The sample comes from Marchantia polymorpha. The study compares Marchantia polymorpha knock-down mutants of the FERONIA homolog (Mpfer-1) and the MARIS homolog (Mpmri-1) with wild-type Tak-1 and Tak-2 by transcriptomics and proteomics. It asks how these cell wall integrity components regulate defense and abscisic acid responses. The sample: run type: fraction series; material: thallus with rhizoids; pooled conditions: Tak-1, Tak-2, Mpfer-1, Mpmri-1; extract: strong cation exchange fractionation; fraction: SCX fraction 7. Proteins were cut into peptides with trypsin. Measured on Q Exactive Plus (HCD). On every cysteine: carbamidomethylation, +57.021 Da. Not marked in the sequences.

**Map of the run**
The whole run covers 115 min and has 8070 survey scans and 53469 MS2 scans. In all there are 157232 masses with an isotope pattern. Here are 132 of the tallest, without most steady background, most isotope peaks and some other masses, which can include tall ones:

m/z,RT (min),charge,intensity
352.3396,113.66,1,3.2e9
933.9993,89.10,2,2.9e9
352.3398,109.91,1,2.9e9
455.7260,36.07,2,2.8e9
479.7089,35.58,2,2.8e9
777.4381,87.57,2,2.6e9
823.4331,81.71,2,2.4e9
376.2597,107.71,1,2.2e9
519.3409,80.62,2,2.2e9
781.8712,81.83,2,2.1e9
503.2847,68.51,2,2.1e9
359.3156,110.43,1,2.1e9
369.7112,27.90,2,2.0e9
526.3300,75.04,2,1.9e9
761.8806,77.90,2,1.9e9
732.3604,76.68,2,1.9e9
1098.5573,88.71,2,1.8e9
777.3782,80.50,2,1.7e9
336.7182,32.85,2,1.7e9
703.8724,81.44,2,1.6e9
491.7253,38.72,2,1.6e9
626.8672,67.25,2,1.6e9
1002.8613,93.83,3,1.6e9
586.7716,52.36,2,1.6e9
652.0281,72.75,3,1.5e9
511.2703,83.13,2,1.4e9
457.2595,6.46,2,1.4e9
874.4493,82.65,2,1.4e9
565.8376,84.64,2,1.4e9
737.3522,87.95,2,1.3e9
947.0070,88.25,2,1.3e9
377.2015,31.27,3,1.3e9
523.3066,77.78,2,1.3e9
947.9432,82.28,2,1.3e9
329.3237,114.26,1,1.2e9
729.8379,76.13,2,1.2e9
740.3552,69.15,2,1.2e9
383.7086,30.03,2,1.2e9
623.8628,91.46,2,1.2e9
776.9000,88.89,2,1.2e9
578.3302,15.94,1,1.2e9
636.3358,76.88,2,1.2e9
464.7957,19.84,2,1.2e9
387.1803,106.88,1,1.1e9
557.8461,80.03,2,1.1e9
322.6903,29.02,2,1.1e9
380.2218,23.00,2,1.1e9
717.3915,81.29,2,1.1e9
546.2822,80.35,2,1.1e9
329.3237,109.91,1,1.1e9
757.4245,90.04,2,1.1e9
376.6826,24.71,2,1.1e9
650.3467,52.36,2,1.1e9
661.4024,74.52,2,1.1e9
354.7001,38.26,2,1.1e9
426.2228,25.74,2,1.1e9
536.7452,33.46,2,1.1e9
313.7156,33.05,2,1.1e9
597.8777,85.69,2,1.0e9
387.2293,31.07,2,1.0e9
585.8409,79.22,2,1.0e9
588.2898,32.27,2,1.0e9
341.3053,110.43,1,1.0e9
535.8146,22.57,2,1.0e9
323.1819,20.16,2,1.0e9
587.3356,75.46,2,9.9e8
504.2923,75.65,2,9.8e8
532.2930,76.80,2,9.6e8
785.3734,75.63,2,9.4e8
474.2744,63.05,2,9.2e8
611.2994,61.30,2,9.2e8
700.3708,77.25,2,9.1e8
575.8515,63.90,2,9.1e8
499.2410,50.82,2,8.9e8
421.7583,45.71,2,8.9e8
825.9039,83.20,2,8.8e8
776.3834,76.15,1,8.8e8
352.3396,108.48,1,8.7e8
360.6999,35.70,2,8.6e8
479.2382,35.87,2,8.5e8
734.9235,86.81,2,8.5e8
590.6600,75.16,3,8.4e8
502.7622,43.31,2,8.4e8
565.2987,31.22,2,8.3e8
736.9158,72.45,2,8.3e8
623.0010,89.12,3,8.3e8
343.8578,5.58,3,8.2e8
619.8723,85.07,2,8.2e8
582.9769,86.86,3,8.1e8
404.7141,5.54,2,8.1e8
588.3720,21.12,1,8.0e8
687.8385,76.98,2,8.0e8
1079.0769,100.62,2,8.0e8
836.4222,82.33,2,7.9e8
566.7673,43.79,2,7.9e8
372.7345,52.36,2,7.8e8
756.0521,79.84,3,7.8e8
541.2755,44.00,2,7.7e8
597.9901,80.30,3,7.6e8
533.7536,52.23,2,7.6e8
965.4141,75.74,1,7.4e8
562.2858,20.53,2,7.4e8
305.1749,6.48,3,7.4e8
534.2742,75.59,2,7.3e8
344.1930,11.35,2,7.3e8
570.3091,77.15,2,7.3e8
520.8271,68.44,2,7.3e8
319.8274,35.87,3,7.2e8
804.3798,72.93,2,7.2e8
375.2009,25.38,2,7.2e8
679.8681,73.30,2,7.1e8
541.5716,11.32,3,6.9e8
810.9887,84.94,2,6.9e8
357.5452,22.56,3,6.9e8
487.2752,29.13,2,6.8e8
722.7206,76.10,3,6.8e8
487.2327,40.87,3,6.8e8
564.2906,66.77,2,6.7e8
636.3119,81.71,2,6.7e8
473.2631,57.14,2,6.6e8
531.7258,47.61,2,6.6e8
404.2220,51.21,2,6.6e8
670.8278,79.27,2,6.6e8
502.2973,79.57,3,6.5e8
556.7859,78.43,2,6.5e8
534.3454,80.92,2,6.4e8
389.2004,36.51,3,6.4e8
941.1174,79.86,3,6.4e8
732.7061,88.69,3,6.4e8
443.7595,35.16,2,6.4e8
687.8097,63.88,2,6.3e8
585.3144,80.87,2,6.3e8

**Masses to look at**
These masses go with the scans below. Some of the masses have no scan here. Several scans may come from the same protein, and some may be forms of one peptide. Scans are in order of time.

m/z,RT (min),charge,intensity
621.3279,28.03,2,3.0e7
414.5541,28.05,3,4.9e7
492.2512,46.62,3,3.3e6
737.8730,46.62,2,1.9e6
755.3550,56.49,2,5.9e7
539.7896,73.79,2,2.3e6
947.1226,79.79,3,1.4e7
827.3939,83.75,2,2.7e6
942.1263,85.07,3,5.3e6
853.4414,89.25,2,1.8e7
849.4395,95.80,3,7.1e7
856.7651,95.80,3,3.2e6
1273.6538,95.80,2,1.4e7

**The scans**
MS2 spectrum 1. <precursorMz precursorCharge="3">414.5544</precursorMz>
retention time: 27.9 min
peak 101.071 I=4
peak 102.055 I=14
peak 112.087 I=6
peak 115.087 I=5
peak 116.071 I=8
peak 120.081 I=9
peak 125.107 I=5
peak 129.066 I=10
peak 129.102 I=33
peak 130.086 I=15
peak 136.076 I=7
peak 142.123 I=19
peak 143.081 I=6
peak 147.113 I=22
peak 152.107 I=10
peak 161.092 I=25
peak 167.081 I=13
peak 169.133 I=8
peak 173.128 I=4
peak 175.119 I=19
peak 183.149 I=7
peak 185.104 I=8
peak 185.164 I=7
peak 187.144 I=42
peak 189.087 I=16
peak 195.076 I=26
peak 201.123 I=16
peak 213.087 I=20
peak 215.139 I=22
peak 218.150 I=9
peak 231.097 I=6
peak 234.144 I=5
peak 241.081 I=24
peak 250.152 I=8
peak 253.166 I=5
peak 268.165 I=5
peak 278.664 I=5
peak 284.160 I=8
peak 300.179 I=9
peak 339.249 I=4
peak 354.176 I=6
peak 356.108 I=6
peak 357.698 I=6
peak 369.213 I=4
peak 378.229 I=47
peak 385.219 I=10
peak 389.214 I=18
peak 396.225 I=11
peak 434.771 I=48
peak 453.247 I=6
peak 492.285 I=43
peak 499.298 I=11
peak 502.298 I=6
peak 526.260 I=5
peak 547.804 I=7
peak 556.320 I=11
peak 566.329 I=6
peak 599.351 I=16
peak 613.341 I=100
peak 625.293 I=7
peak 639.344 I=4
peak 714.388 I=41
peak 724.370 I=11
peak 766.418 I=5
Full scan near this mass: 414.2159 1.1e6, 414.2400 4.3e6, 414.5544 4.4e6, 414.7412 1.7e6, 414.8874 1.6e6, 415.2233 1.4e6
Peptide call: EEDIRPIGNAK (firm)
Source protein: glutamate synthase (ferredoxin) (AXG93_3217s1470, A0A176VWF3)
Assignments:
mz,ion
147.113,y1
218.150,y2
389.214,y4
502.298,y5
599.351,y6
300.179,y6++
378.229,y7++
434.771,y8++
492.285,y9++
129.102,y1-H2O
130.086,y1-NH3
201.123,y2-NH3
547.804,y10-H2O++
241.081,b2-H2O
356.108,b3-H2O
625.293,b5-H2O
102.055,a1
231.097,a2
268.165,internal PIG
385.219,internal DIR
453.247,internal PIGNA
112.087,immonium R-NH3

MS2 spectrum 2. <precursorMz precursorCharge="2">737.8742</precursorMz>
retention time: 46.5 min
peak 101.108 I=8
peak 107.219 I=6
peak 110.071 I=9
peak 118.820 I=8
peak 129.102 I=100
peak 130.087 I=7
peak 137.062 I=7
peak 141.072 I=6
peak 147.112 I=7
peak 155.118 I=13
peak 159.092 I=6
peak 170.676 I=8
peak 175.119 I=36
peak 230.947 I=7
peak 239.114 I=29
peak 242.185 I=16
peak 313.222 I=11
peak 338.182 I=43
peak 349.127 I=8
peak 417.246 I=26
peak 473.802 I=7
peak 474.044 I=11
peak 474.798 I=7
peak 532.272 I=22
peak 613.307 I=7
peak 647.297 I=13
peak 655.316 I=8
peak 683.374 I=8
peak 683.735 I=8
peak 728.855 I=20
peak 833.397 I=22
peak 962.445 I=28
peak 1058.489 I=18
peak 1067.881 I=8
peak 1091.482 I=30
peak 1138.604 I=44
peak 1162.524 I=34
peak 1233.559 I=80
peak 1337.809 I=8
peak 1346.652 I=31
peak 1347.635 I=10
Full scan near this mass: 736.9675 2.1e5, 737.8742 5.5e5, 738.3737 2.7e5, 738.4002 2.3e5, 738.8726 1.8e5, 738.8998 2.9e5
Peptide call: KLAAEESVDDIER (firm)
Source protein: glutamate synthase (ferredoxin) (AXG93_3217s1470, A0A176VWF3)
Assignments:
mz,ion
175.119,y1
417.246,y3
532.272,y4
647.297,y5
833.397,y7
962.445,y8
1091.482,y9
1162.524,y10
1233.559,y11
1346.652,y12
242.185,b2
313.222,b3
1058.489,b10
101.108,a1
728.855,p-H2O++

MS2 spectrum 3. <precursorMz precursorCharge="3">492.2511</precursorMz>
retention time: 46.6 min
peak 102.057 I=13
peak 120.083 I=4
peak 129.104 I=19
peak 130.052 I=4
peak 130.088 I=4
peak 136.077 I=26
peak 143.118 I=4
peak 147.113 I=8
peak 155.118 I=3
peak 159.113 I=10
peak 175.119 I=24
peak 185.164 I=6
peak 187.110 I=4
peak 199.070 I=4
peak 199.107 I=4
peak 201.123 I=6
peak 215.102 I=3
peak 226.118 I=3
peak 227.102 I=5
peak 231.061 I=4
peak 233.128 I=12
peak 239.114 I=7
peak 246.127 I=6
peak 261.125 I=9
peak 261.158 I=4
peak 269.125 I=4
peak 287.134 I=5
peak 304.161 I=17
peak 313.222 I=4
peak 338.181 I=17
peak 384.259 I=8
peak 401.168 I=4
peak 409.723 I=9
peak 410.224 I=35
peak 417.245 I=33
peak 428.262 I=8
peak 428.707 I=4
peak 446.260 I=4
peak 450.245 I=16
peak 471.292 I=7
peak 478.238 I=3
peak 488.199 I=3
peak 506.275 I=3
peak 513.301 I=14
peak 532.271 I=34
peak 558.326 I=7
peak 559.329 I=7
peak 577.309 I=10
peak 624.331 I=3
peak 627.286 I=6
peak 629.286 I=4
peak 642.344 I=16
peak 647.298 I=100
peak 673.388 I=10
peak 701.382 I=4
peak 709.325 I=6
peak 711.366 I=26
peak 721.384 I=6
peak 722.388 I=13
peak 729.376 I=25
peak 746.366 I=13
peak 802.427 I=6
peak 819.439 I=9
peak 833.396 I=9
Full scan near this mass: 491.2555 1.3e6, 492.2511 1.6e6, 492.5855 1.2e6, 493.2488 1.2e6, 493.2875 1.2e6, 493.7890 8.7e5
Same neutral mass as scan 2, at another charge and at about the same time. Recurring here: scan 2's b3, y1, y3, y4, y5 and y7.
Peptide call: KLAAEESVDDIER (firm)
Source protein: glutamate synthase (ferredoxin) (AXG93_3217s1470, A0A176VWF3)
Assignments:
mz,ion
175.119,y1
304.161,y2
417.245,y3
532.271,y4
647.298,y5
746.366,y6
833.396,y7
313.222,b3
384.259,b4
513.301,b5
642.344,b6
729.376,b7
287.134,y2-NH3
629.286,y5-H2O
624.331,b6-H2O
711.366,b7-H2O
701.382,a7
215.102,internal VD
231.061,internal DD
401.168,internal AAEE

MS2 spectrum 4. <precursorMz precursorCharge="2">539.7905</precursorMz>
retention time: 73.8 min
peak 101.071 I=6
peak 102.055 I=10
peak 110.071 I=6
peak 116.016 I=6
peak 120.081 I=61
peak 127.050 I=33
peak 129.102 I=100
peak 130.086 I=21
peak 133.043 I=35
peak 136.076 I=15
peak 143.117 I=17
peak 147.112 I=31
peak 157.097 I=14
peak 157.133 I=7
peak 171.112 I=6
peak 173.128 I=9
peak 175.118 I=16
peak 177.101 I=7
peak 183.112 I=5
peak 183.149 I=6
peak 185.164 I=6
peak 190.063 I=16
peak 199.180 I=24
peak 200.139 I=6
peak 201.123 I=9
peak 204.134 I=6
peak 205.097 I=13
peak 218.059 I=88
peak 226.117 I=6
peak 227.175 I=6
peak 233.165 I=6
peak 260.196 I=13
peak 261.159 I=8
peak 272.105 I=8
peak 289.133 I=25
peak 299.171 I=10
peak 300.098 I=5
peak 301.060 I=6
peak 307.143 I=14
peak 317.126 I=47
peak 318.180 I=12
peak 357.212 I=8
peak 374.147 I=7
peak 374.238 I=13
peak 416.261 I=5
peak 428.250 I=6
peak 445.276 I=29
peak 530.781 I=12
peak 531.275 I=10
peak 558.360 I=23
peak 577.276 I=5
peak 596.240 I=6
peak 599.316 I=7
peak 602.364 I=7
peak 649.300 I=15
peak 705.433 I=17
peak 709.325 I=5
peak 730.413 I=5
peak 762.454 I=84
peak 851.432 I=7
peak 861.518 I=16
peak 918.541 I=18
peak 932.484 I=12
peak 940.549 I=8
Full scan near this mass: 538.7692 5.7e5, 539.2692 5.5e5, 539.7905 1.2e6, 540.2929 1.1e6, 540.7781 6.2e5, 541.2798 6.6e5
Peptide call: CGVGFIANLK (firm)
Source protein: glutamate synthase (ferredoxin) (AXG93_3217s1470, A0A176VWF3)
Assignments:
mz,ion
147.112,y1
260.196,y2
374.238,y3
445.276,y4
558.360,y5
705.433,y6
762.454,y7
861.518,y8
918.541,y9
218.059,b2
317.126,b3
374.147,b4
129.102,y1-H2O
130.086,y1-NH3
357.212,y3-NH3
428.250,y4-NH3
133.043,a1
190.063,a2
289.133,a3
530.781,p-H2O++
531.275,p-NH3++
157.097,internal GV
177.101,internal GF-CO
205.097,internal GF
233.165,internal FI-CO
261.159,internal FI
299.171,internal IAN
318.180,internal GFI
120.081,immonium F

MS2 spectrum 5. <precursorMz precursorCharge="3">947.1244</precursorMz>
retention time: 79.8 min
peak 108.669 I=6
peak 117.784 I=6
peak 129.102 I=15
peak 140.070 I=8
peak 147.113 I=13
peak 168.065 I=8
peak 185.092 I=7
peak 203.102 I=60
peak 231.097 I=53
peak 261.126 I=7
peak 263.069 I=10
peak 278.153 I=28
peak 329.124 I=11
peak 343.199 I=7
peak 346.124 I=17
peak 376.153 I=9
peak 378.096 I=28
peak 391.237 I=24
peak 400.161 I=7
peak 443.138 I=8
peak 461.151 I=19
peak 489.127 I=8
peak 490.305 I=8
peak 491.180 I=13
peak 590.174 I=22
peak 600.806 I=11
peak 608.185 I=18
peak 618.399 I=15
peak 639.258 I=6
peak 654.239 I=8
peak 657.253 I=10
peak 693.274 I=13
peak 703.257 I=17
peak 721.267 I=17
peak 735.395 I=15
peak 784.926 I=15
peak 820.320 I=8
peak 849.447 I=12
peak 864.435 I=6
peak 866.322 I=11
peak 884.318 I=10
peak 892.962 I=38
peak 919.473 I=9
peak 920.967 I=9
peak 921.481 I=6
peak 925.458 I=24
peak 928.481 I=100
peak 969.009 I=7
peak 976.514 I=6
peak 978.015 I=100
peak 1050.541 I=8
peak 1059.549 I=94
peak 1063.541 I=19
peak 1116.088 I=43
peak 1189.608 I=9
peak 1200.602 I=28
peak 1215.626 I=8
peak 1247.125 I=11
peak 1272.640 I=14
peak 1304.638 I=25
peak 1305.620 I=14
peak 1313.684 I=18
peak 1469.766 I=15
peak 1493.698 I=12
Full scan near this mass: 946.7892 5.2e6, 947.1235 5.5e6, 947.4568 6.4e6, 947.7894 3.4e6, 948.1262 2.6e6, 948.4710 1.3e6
Peptide call: TEDDM(+15.99)LYVASEVGVLHSNEDKVIMK selected as M+1 (firm)
Source protein: glutamate synthase (ferredoxin) (AXG93_3217s1470, A0A176VWF3)
Assignments:
mz,ion
147.113,y1
278.153,y2
391.237,y3
490.305,y4
618.399,y5
976.514,y8
1063.541,y9
1200.602,y10
600.806,y10++
1313.684,y11
1469.766,y13
735.395,y13++
784.926,y14++
849.447,y15++
892.962,y16++
928.481,y17++
978.015,y18++
1059.549,y19++
1116.088,y20++
1189.608,y21++
1247.125,y22++
1304.638,y23++
231.097,b2
346.124,b3
461.151,b4
608.185,b5
721.267,b6
129.102,y1-H2O
261.126,y2-NH3
919.473,y17-H2O++
969.009,y18-H2O++
1050.541,y19-H2O++
1272.640,y23-CH4SO++
443.138,b4-H2O
590.174,b5-H2O
703.257,b6-H2O
866.322,b7-H2O
203.102,a2
693.274,a6
925.458,p-CH4SO+++
263.069,internal DM(+15.99)
343.199,internal DKV
376.153,internal DM(+15.99)L
378.096,internal DDM(+15.99)
491.180,internal DDM(+15.99)L

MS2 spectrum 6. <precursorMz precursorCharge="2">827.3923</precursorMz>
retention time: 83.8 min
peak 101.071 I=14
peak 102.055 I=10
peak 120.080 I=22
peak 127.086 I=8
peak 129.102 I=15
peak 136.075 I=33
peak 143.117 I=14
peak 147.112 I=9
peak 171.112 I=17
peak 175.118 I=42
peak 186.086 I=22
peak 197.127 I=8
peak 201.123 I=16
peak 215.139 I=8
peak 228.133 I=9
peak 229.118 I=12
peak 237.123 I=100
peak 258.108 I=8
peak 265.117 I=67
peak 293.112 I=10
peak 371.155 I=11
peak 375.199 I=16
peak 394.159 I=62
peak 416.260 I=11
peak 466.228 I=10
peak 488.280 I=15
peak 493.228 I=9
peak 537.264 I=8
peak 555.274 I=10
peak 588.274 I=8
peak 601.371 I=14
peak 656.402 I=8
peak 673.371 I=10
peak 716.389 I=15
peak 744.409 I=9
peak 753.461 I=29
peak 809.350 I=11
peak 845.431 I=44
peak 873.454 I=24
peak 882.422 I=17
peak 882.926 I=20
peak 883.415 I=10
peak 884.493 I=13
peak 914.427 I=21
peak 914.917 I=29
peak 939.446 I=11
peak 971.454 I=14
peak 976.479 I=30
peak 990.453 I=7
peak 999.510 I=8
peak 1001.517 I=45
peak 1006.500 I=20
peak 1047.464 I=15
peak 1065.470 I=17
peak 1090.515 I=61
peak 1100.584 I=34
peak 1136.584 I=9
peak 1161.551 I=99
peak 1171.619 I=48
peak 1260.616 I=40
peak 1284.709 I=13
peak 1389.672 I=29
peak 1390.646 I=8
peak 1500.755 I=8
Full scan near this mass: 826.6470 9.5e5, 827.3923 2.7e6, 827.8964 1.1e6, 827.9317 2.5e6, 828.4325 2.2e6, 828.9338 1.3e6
Peptide call: TYEVANMEDILAER (firm)
Source protein: glutamate synthase (ferredoxin) (AXG93_3217s1470, A0A176VWF3)
Assignments:
mz,ion
175.118,y1
375.199,y3
488.280,y4
601.371,y5
716.389,y6
845.431,y7
976.479,y8
1090.515,y9
1161.551,y10
1260.616,y11
1389.672,y12
265.117,b2
394.159,b3
493.228,b4
809.350,b7
237.123,a2
143.117,internal VA-CO
171.112,internal VA
186.086,internal AN
201.123,internal EV-CO
229.118,internal EV
293.112,internal YE
102.055,immonium E
136.075,immonium Y

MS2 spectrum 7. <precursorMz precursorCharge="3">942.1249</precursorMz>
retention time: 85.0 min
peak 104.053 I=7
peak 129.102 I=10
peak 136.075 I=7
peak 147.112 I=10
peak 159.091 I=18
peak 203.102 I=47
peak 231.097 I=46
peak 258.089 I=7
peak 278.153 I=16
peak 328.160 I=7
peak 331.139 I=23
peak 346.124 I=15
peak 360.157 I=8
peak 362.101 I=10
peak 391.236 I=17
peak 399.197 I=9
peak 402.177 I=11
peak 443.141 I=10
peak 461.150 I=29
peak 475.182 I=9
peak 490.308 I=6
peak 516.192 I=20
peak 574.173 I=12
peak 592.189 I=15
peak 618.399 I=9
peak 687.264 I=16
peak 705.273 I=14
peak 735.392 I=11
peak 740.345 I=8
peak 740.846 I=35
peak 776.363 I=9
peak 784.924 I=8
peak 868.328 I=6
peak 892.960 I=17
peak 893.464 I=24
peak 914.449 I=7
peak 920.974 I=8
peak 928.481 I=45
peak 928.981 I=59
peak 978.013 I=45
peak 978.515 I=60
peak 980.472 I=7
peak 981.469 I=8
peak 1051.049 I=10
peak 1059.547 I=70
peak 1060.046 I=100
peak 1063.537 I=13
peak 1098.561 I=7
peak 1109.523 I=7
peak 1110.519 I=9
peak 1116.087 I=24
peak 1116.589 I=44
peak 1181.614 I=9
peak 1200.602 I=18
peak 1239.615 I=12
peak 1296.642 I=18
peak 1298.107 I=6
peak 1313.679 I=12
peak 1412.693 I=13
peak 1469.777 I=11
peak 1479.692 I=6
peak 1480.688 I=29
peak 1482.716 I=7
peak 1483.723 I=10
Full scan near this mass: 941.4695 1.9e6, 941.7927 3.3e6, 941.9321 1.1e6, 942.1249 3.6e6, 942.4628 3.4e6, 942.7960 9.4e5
Peptide call: TEDDMLYVASEVGVLHSNEDKVIMK selected as M+2 (firm)
Source protein: glutamate synthase (ferredoxin) (AXG93_3217s1470, A0A176VWF3)
Assignments:
mz,ion
147.112,y1
278.153,y2
391.236,y3
490.308,y4
618.399,y5
1063.537,y9
1200.602,y10
1313.679,y11
1469.777,y13
735.392,y13++
784.924,y14++
892.960,y16++
928.481,y17++
978.013,y18++
1059.547,y19++
1116.087,y20++
1181.614,y21++
1296.642,y23++
231.097,b2
346.124,b3
461.150,b4
592.189,b5
705.273,b6
129.102,y1-H2O
443.141,b4-H2O
687.264,b6-H2O
203.102,a2
360.157,internal DML
362.101,internal DDM
475.182,internal DDML
104.053,immonium M
136.075,immonium Y
893.464,y16++ iso1
928.981,y17++ iso1
978.515,y18++ iso1
1060.046,y19++ iso1
1116.589,y20++ iso1

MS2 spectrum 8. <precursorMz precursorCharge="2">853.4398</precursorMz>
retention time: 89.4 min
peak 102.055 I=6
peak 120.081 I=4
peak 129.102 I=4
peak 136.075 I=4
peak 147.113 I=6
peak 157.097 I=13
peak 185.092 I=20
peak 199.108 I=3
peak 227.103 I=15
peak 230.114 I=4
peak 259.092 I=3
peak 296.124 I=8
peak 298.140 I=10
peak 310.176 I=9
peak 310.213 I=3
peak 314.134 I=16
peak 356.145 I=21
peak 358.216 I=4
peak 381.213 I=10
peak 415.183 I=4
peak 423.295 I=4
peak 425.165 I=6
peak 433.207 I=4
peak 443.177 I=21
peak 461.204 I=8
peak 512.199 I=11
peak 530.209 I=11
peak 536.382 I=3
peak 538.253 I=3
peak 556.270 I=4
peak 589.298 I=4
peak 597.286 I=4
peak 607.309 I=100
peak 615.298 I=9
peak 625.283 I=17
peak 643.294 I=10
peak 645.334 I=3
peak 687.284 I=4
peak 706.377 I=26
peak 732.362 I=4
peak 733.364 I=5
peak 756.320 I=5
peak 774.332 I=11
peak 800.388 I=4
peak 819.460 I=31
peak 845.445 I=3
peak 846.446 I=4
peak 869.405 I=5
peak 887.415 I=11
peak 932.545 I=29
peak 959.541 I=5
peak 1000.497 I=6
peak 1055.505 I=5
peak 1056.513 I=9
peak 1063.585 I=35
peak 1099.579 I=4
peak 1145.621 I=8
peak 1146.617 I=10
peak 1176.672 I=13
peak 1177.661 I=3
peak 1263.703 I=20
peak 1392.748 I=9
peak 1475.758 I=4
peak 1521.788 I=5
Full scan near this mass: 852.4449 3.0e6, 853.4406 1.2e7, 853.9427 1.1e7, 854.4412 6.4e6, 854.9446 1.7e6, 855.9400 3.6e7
Peptide call: SPEESLMILVPEAYK (firm)
Source protein: glutamate synthase (ferredoxin) (AXG93_3217s1470, A0A176VWF3)
Assignments:
mz,ion
147.113,y1
310.176,y2
381.213,y3
607.309,y5
706.377,y6
819.460,y7
932.545,y8
1063.585,y9
1176.672,y10
1263.703,y11
1392.748,y12
1521.788,y13
185.092,b2
314.134,b3
443.177,b4
530.209,b5
643.294,b6
774.332,b7
887.415,b8
1000.497,b9
1099.579,b10
129.102,y1-H2O
589.298,y5-H2O
296.124,b3-H2O
425.165,b4-H2O
512.199,b5-H2O
625.283,b6-H2O
756.320,b7-H2O
869.405,b8-H2O
157.097,a2
415.183,a4
615.298,a6
199.108,internal PE-CO
227.103,internal PE
259.092,internal EE
298.140,internal PEA
310.213,internal LVP
356.145,internal PEE
358.216,internal LMI
423.295,internal ILVP
461.204,internal ESLM
102.055,immonium E
136.075,immonium Y

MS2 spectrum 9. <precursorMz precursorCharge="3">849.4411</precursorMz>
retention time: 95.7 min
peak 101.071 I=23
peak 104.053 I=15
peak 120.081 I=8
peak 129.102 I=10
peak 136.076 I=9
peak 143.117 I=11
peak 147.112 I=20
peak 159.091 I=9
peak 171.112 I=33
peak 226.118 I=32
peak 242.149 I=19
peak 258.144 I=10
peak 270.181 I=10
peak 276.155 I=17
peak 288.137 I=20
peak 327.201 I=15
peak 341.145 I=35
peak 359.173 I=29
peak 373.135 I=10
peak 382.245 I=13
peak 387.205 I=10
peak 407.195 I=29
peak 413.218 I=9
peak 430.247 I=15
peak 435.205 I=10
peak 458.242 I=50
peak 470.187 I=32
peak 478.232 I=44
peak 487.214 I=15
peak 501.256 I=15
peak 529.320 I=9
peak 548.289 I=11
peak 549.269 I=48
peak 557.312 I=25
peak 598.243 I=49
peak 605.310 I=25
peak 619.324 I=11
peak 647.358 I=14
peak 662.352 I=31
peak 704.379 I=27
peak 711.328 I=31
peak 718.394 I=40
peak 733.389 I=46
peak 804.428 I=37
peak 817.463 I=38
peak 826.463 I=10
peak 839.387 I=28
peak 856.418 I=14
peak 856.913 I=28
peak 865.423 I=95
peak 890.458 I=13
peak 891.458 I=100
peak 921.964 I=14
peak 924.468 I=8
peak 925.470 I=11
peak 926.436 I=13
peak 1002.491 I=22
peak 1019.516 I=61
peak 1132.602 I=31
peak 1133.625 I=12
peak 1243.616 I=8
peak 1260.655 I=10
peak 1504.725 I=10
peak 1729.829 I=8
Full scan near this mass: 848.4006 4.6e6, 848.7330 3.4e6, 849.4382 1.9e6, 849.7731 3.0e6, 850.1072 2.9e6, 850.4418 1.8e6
Peptide call: VAVGMVFLPQDEQLQSAALAAMEK (firm)
Source protein: glutamate synthase (ferredoxin) (AXG93_3217s1470, A0A176VWF3)
Assignments:
mz,ion
147.112,y1
276.155,y2
407.195,y3
478.232,y4
549.269,y5
662.352,y6
733.389,y7
804.428,y8
891.458,y9
1019.516,y10
1132.602,y11
1260.655,y12
1504.725,y14
1729.829,y16
865.423,y16++
921.964,y17++
171.112,b2
270.181,b3
327.201,b4
458.242,b5
557.312,b6
704.379,b7
817.463,b8
129.102,y1-H2O
258.144,y2-H2O
1002.491,y10-NH3
501.256,y10-H2O++
856.418,y16-H2O++
856.913,y16-NH3++
143.117,a2
430.247,a5
226.118,internal PQ
242.149,internal QL
288.137,internal VGM
341.145,internal PQD
359.173,internal AVGM
373.135,internal QDE
387.205,internal VGMV
435.205,internal GMVF
470.187,internal PQDE
598.243,internal PQDEQ
711.328,internal PQDEQL
101.071,immonium Q
104.053,immonium M
120.081,immonium F

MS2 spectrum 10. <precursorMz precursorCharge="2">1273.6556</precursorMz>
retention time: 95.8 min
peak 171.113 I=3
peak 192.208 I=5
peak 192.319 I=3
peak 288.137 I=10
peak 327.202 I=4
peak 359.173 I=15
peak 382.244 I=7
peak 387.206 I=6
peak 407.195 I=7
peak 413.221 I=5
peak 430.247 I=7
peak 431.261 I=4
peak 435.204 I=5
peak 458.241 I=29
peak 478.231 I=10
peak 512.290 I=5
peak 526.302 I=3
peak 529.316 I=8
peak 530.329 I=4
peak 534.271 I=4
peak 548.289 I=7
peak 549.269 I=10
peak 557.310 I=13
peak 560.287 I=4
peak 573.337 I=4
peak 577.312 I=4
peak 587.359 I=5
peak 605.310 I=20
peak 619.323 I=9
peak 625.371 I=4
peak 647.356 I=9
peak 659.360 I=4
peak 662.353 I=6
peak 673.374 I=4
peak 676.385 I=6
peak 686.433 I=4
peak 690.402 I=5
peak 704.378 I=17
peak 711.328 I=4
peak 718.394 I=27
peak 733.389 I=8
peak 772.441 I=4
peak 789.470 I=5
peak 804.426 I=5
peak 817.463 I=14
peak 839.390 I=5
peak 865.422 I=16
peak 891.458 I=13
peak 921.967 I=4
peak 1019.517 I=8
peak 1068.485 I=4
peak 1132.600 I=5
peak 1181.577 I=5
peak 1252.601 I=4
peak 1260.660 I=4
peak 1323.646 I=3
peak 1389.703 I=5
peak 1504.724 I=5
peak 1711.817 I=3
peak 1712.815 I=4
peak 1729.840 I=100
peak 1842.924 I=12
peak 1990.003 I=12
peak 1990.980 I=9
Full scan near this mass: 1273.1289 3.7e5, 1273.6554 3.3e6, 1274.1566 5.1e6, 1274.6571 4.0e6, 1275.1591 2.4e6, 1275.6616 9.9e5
The same neutral mass as scan 9, in a different charge state and at about the same time. Recurring here: scan 9's y9, y10, y11, y12, y14, y16, y16++ and y17++.
Peptide call: VAVGMVFLPQDEQLQSAALAAMEK (firm)
Source protein: glutamate synthase (ferredoxin) (AXG93_3217s1470, A0A176VWF3)
Assignments:
mz,ion
407.195,y3
478.231,y4
549.269,y5
662.353,y6
733.389,y7
804.426,y8
891.458,y9
1019.517,y10
1132.600,y11
1260.660,y12
1389.703,y13
1504.724,y14
1729.840,y16
865.422,y16++
1842.924,y17
921.967,y17++
1990.003,y18
171.113,b2
327.202,b4
458.241,b5
557.310,b6
704.378,b7
817.463,b8
1711.817,y16-H2O
1712.815,y16-NH3
430.247,a5
529.316,a6
676.385,a7
789.470,a8
288.137,internal VGM
359.173,internal AVGM
387.206,internal VGMV
435.204,internal GMVF
711.328,internal PQDEQL

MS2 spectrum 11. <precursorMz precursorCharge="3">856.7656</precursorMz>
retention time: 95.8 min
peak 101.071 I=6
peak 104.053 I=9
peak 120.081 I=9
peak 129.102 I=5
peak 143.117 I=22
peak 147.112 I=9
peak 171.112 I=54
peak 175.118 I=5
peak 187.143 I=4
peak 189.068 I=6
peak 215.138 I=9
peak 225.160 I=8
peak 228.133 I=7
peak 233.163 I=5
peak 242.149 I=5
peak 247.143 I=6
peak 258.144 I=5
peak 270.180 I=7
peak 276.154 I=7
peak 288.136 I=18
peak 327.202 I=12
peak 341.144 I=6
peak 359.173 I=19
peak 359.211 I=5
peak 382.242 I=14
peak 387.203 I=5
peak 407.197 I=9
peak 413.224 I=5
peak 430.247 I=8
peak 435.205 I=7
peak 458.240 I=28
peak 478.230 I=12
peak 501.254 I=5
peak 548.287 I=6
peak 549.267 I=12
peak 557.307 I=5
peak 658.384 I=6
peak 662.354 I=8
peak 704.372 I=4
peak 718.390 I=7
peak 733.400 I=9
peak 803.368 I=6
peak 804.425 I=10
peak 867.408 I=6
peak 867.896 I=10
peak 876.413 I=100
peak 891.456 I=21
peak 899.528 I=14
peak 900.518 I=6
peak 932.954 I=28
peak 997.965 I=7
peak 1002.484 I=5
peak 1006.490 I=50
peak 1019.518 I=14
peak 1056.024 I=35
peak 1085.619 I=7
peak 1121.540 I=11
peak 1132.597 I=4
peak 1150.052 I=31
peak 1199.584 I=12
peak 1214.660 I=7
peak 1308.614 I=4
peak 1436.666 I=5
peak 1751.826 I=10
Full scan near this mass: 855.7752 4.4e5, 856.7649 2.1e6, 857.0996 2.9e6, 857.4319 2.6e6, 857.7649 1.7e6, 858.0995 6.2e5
Compared with scan 9, the neutral mass is about 21.97 Da heavier. Recurring here: scan 9's y3, y4, y5, y6, y8, y9, y10 and y11. Shifted by that mass, divided by the ion's charge: that scan's y16 to 1751.826, y16++ to 876.413, y17++ to 932.954.
Peptide call: VAVGMVFLPQDEQLQSAALAAMEK and a sodium ion in place of a proton (+21.982 Da), position not fixed by the fragments (good)
Source protein: glutamate synthase (ferredoxin) (AXG93_3217s1470, A0A176VWF3)
Assignments:
mz,ion
147.112,y1
276.154,y2
407.197,y3
478.230,y4
549.267,y5
662.354,y6
804.425,y8
891.456,y9
1019.518,y10
1132.597,y11
1751.826,y16
876.413,y16++
932.954,y17++
1006.490,y18++
1056.024,y19++
1121.540,y20++
1150.052,y21++
1199.584,y22++
171.112,b2
270.180,b3
327.202,b4
458.240,b5
557.307,b6
704.372,b7
1308.614,b12
1436.666,b13
129.102,y1-H2O
258.144,y2-H2O
1002.484,y10-NH3
501.254,y10-H2O++
867.408,y16-H2O++
867.896,y16-NH3++
997.965,y18-NH3++
143.117,a2
430.247,a5
189.068,internal GM
228.133,internal AVG
242.149,internal QL
247.143,internal VF
288.136,internal VGM
359.173,internal AVGM
387.203,internal VGMV
435.205,internal GMVF
101.071,immonium Q
104.053,immonium M
120.081,immonium F

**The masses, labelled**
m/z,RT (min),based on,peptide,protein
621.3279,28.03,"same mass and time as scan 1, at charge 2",EEDIRPIGNAK,glutamate synthase (ferredoxin) (A0A176VWF3)
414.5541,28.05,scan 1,EEDIRPIGNAK,glutamate synthase (ferredoxin) (A0A176VWF3)
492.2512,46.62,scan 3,KLAAEESVDDIER,glutamate synthase (ferredoxin) (A0A176VWF3)
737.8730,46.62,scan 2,KLAAEESVDDIER,glutamate synthase (ferredoxin) (A0A176VWF3)
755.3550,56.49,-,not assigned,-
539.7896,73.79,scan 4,CGVGFIANLK,glutamate synthase (ferredoxin) (A0A176VWF3)
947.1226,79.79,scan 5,TEDDM(+15.99)LYVASEVGVLHSNEDKVIMK selected as M+1,glutamate synthase (ferredoxin) (A0A176VWF3)
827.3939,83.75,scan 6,TYEVANMEDILAER,glutamate synthase (ferredoxin) (A0A176VWF3)
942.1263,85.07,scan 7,TEDDMLYVASEVGVLHSNEDKVIMK selected as M+2,glutamate synthase (ferredoxin) (A0A176VWF3)
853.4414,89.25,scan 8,SPEESLMILVPEAYK,glutamate synthase (ferredoxin) (A0A176VWF3)
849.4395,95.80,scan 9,VAVGMVFLPQDEQLQSAALAAMEK,glutamate synthase (ferredoxin) (A0A176VWF3)
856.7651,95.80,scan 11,"VAVGMVFLPQDEQLQSAALAAMEK, carrying a sodium ion in place of a proton (+21.982 Da) at an undetermined site",glutamate synthase (ferredoxin) (A0A176VWF3)
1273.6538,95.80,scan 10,VAVGMVFLPQDEQLQSAALAAMEK,glutamate synthase (ferredoxin) (A0A176VWF3)

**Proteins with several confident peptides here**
- Scans 1, 2, 3, 4, 5, 6, 7, 8, 9, 10 and 11: 7 peptides of glutamate synthase (ferredoxin) (AXG93_3217s1470, A0A176VWF3). These scans cover residues 111-124, 127-136, 198-221, 260-272, 387-397, 417-431 and 488-512 of its 1641 residues.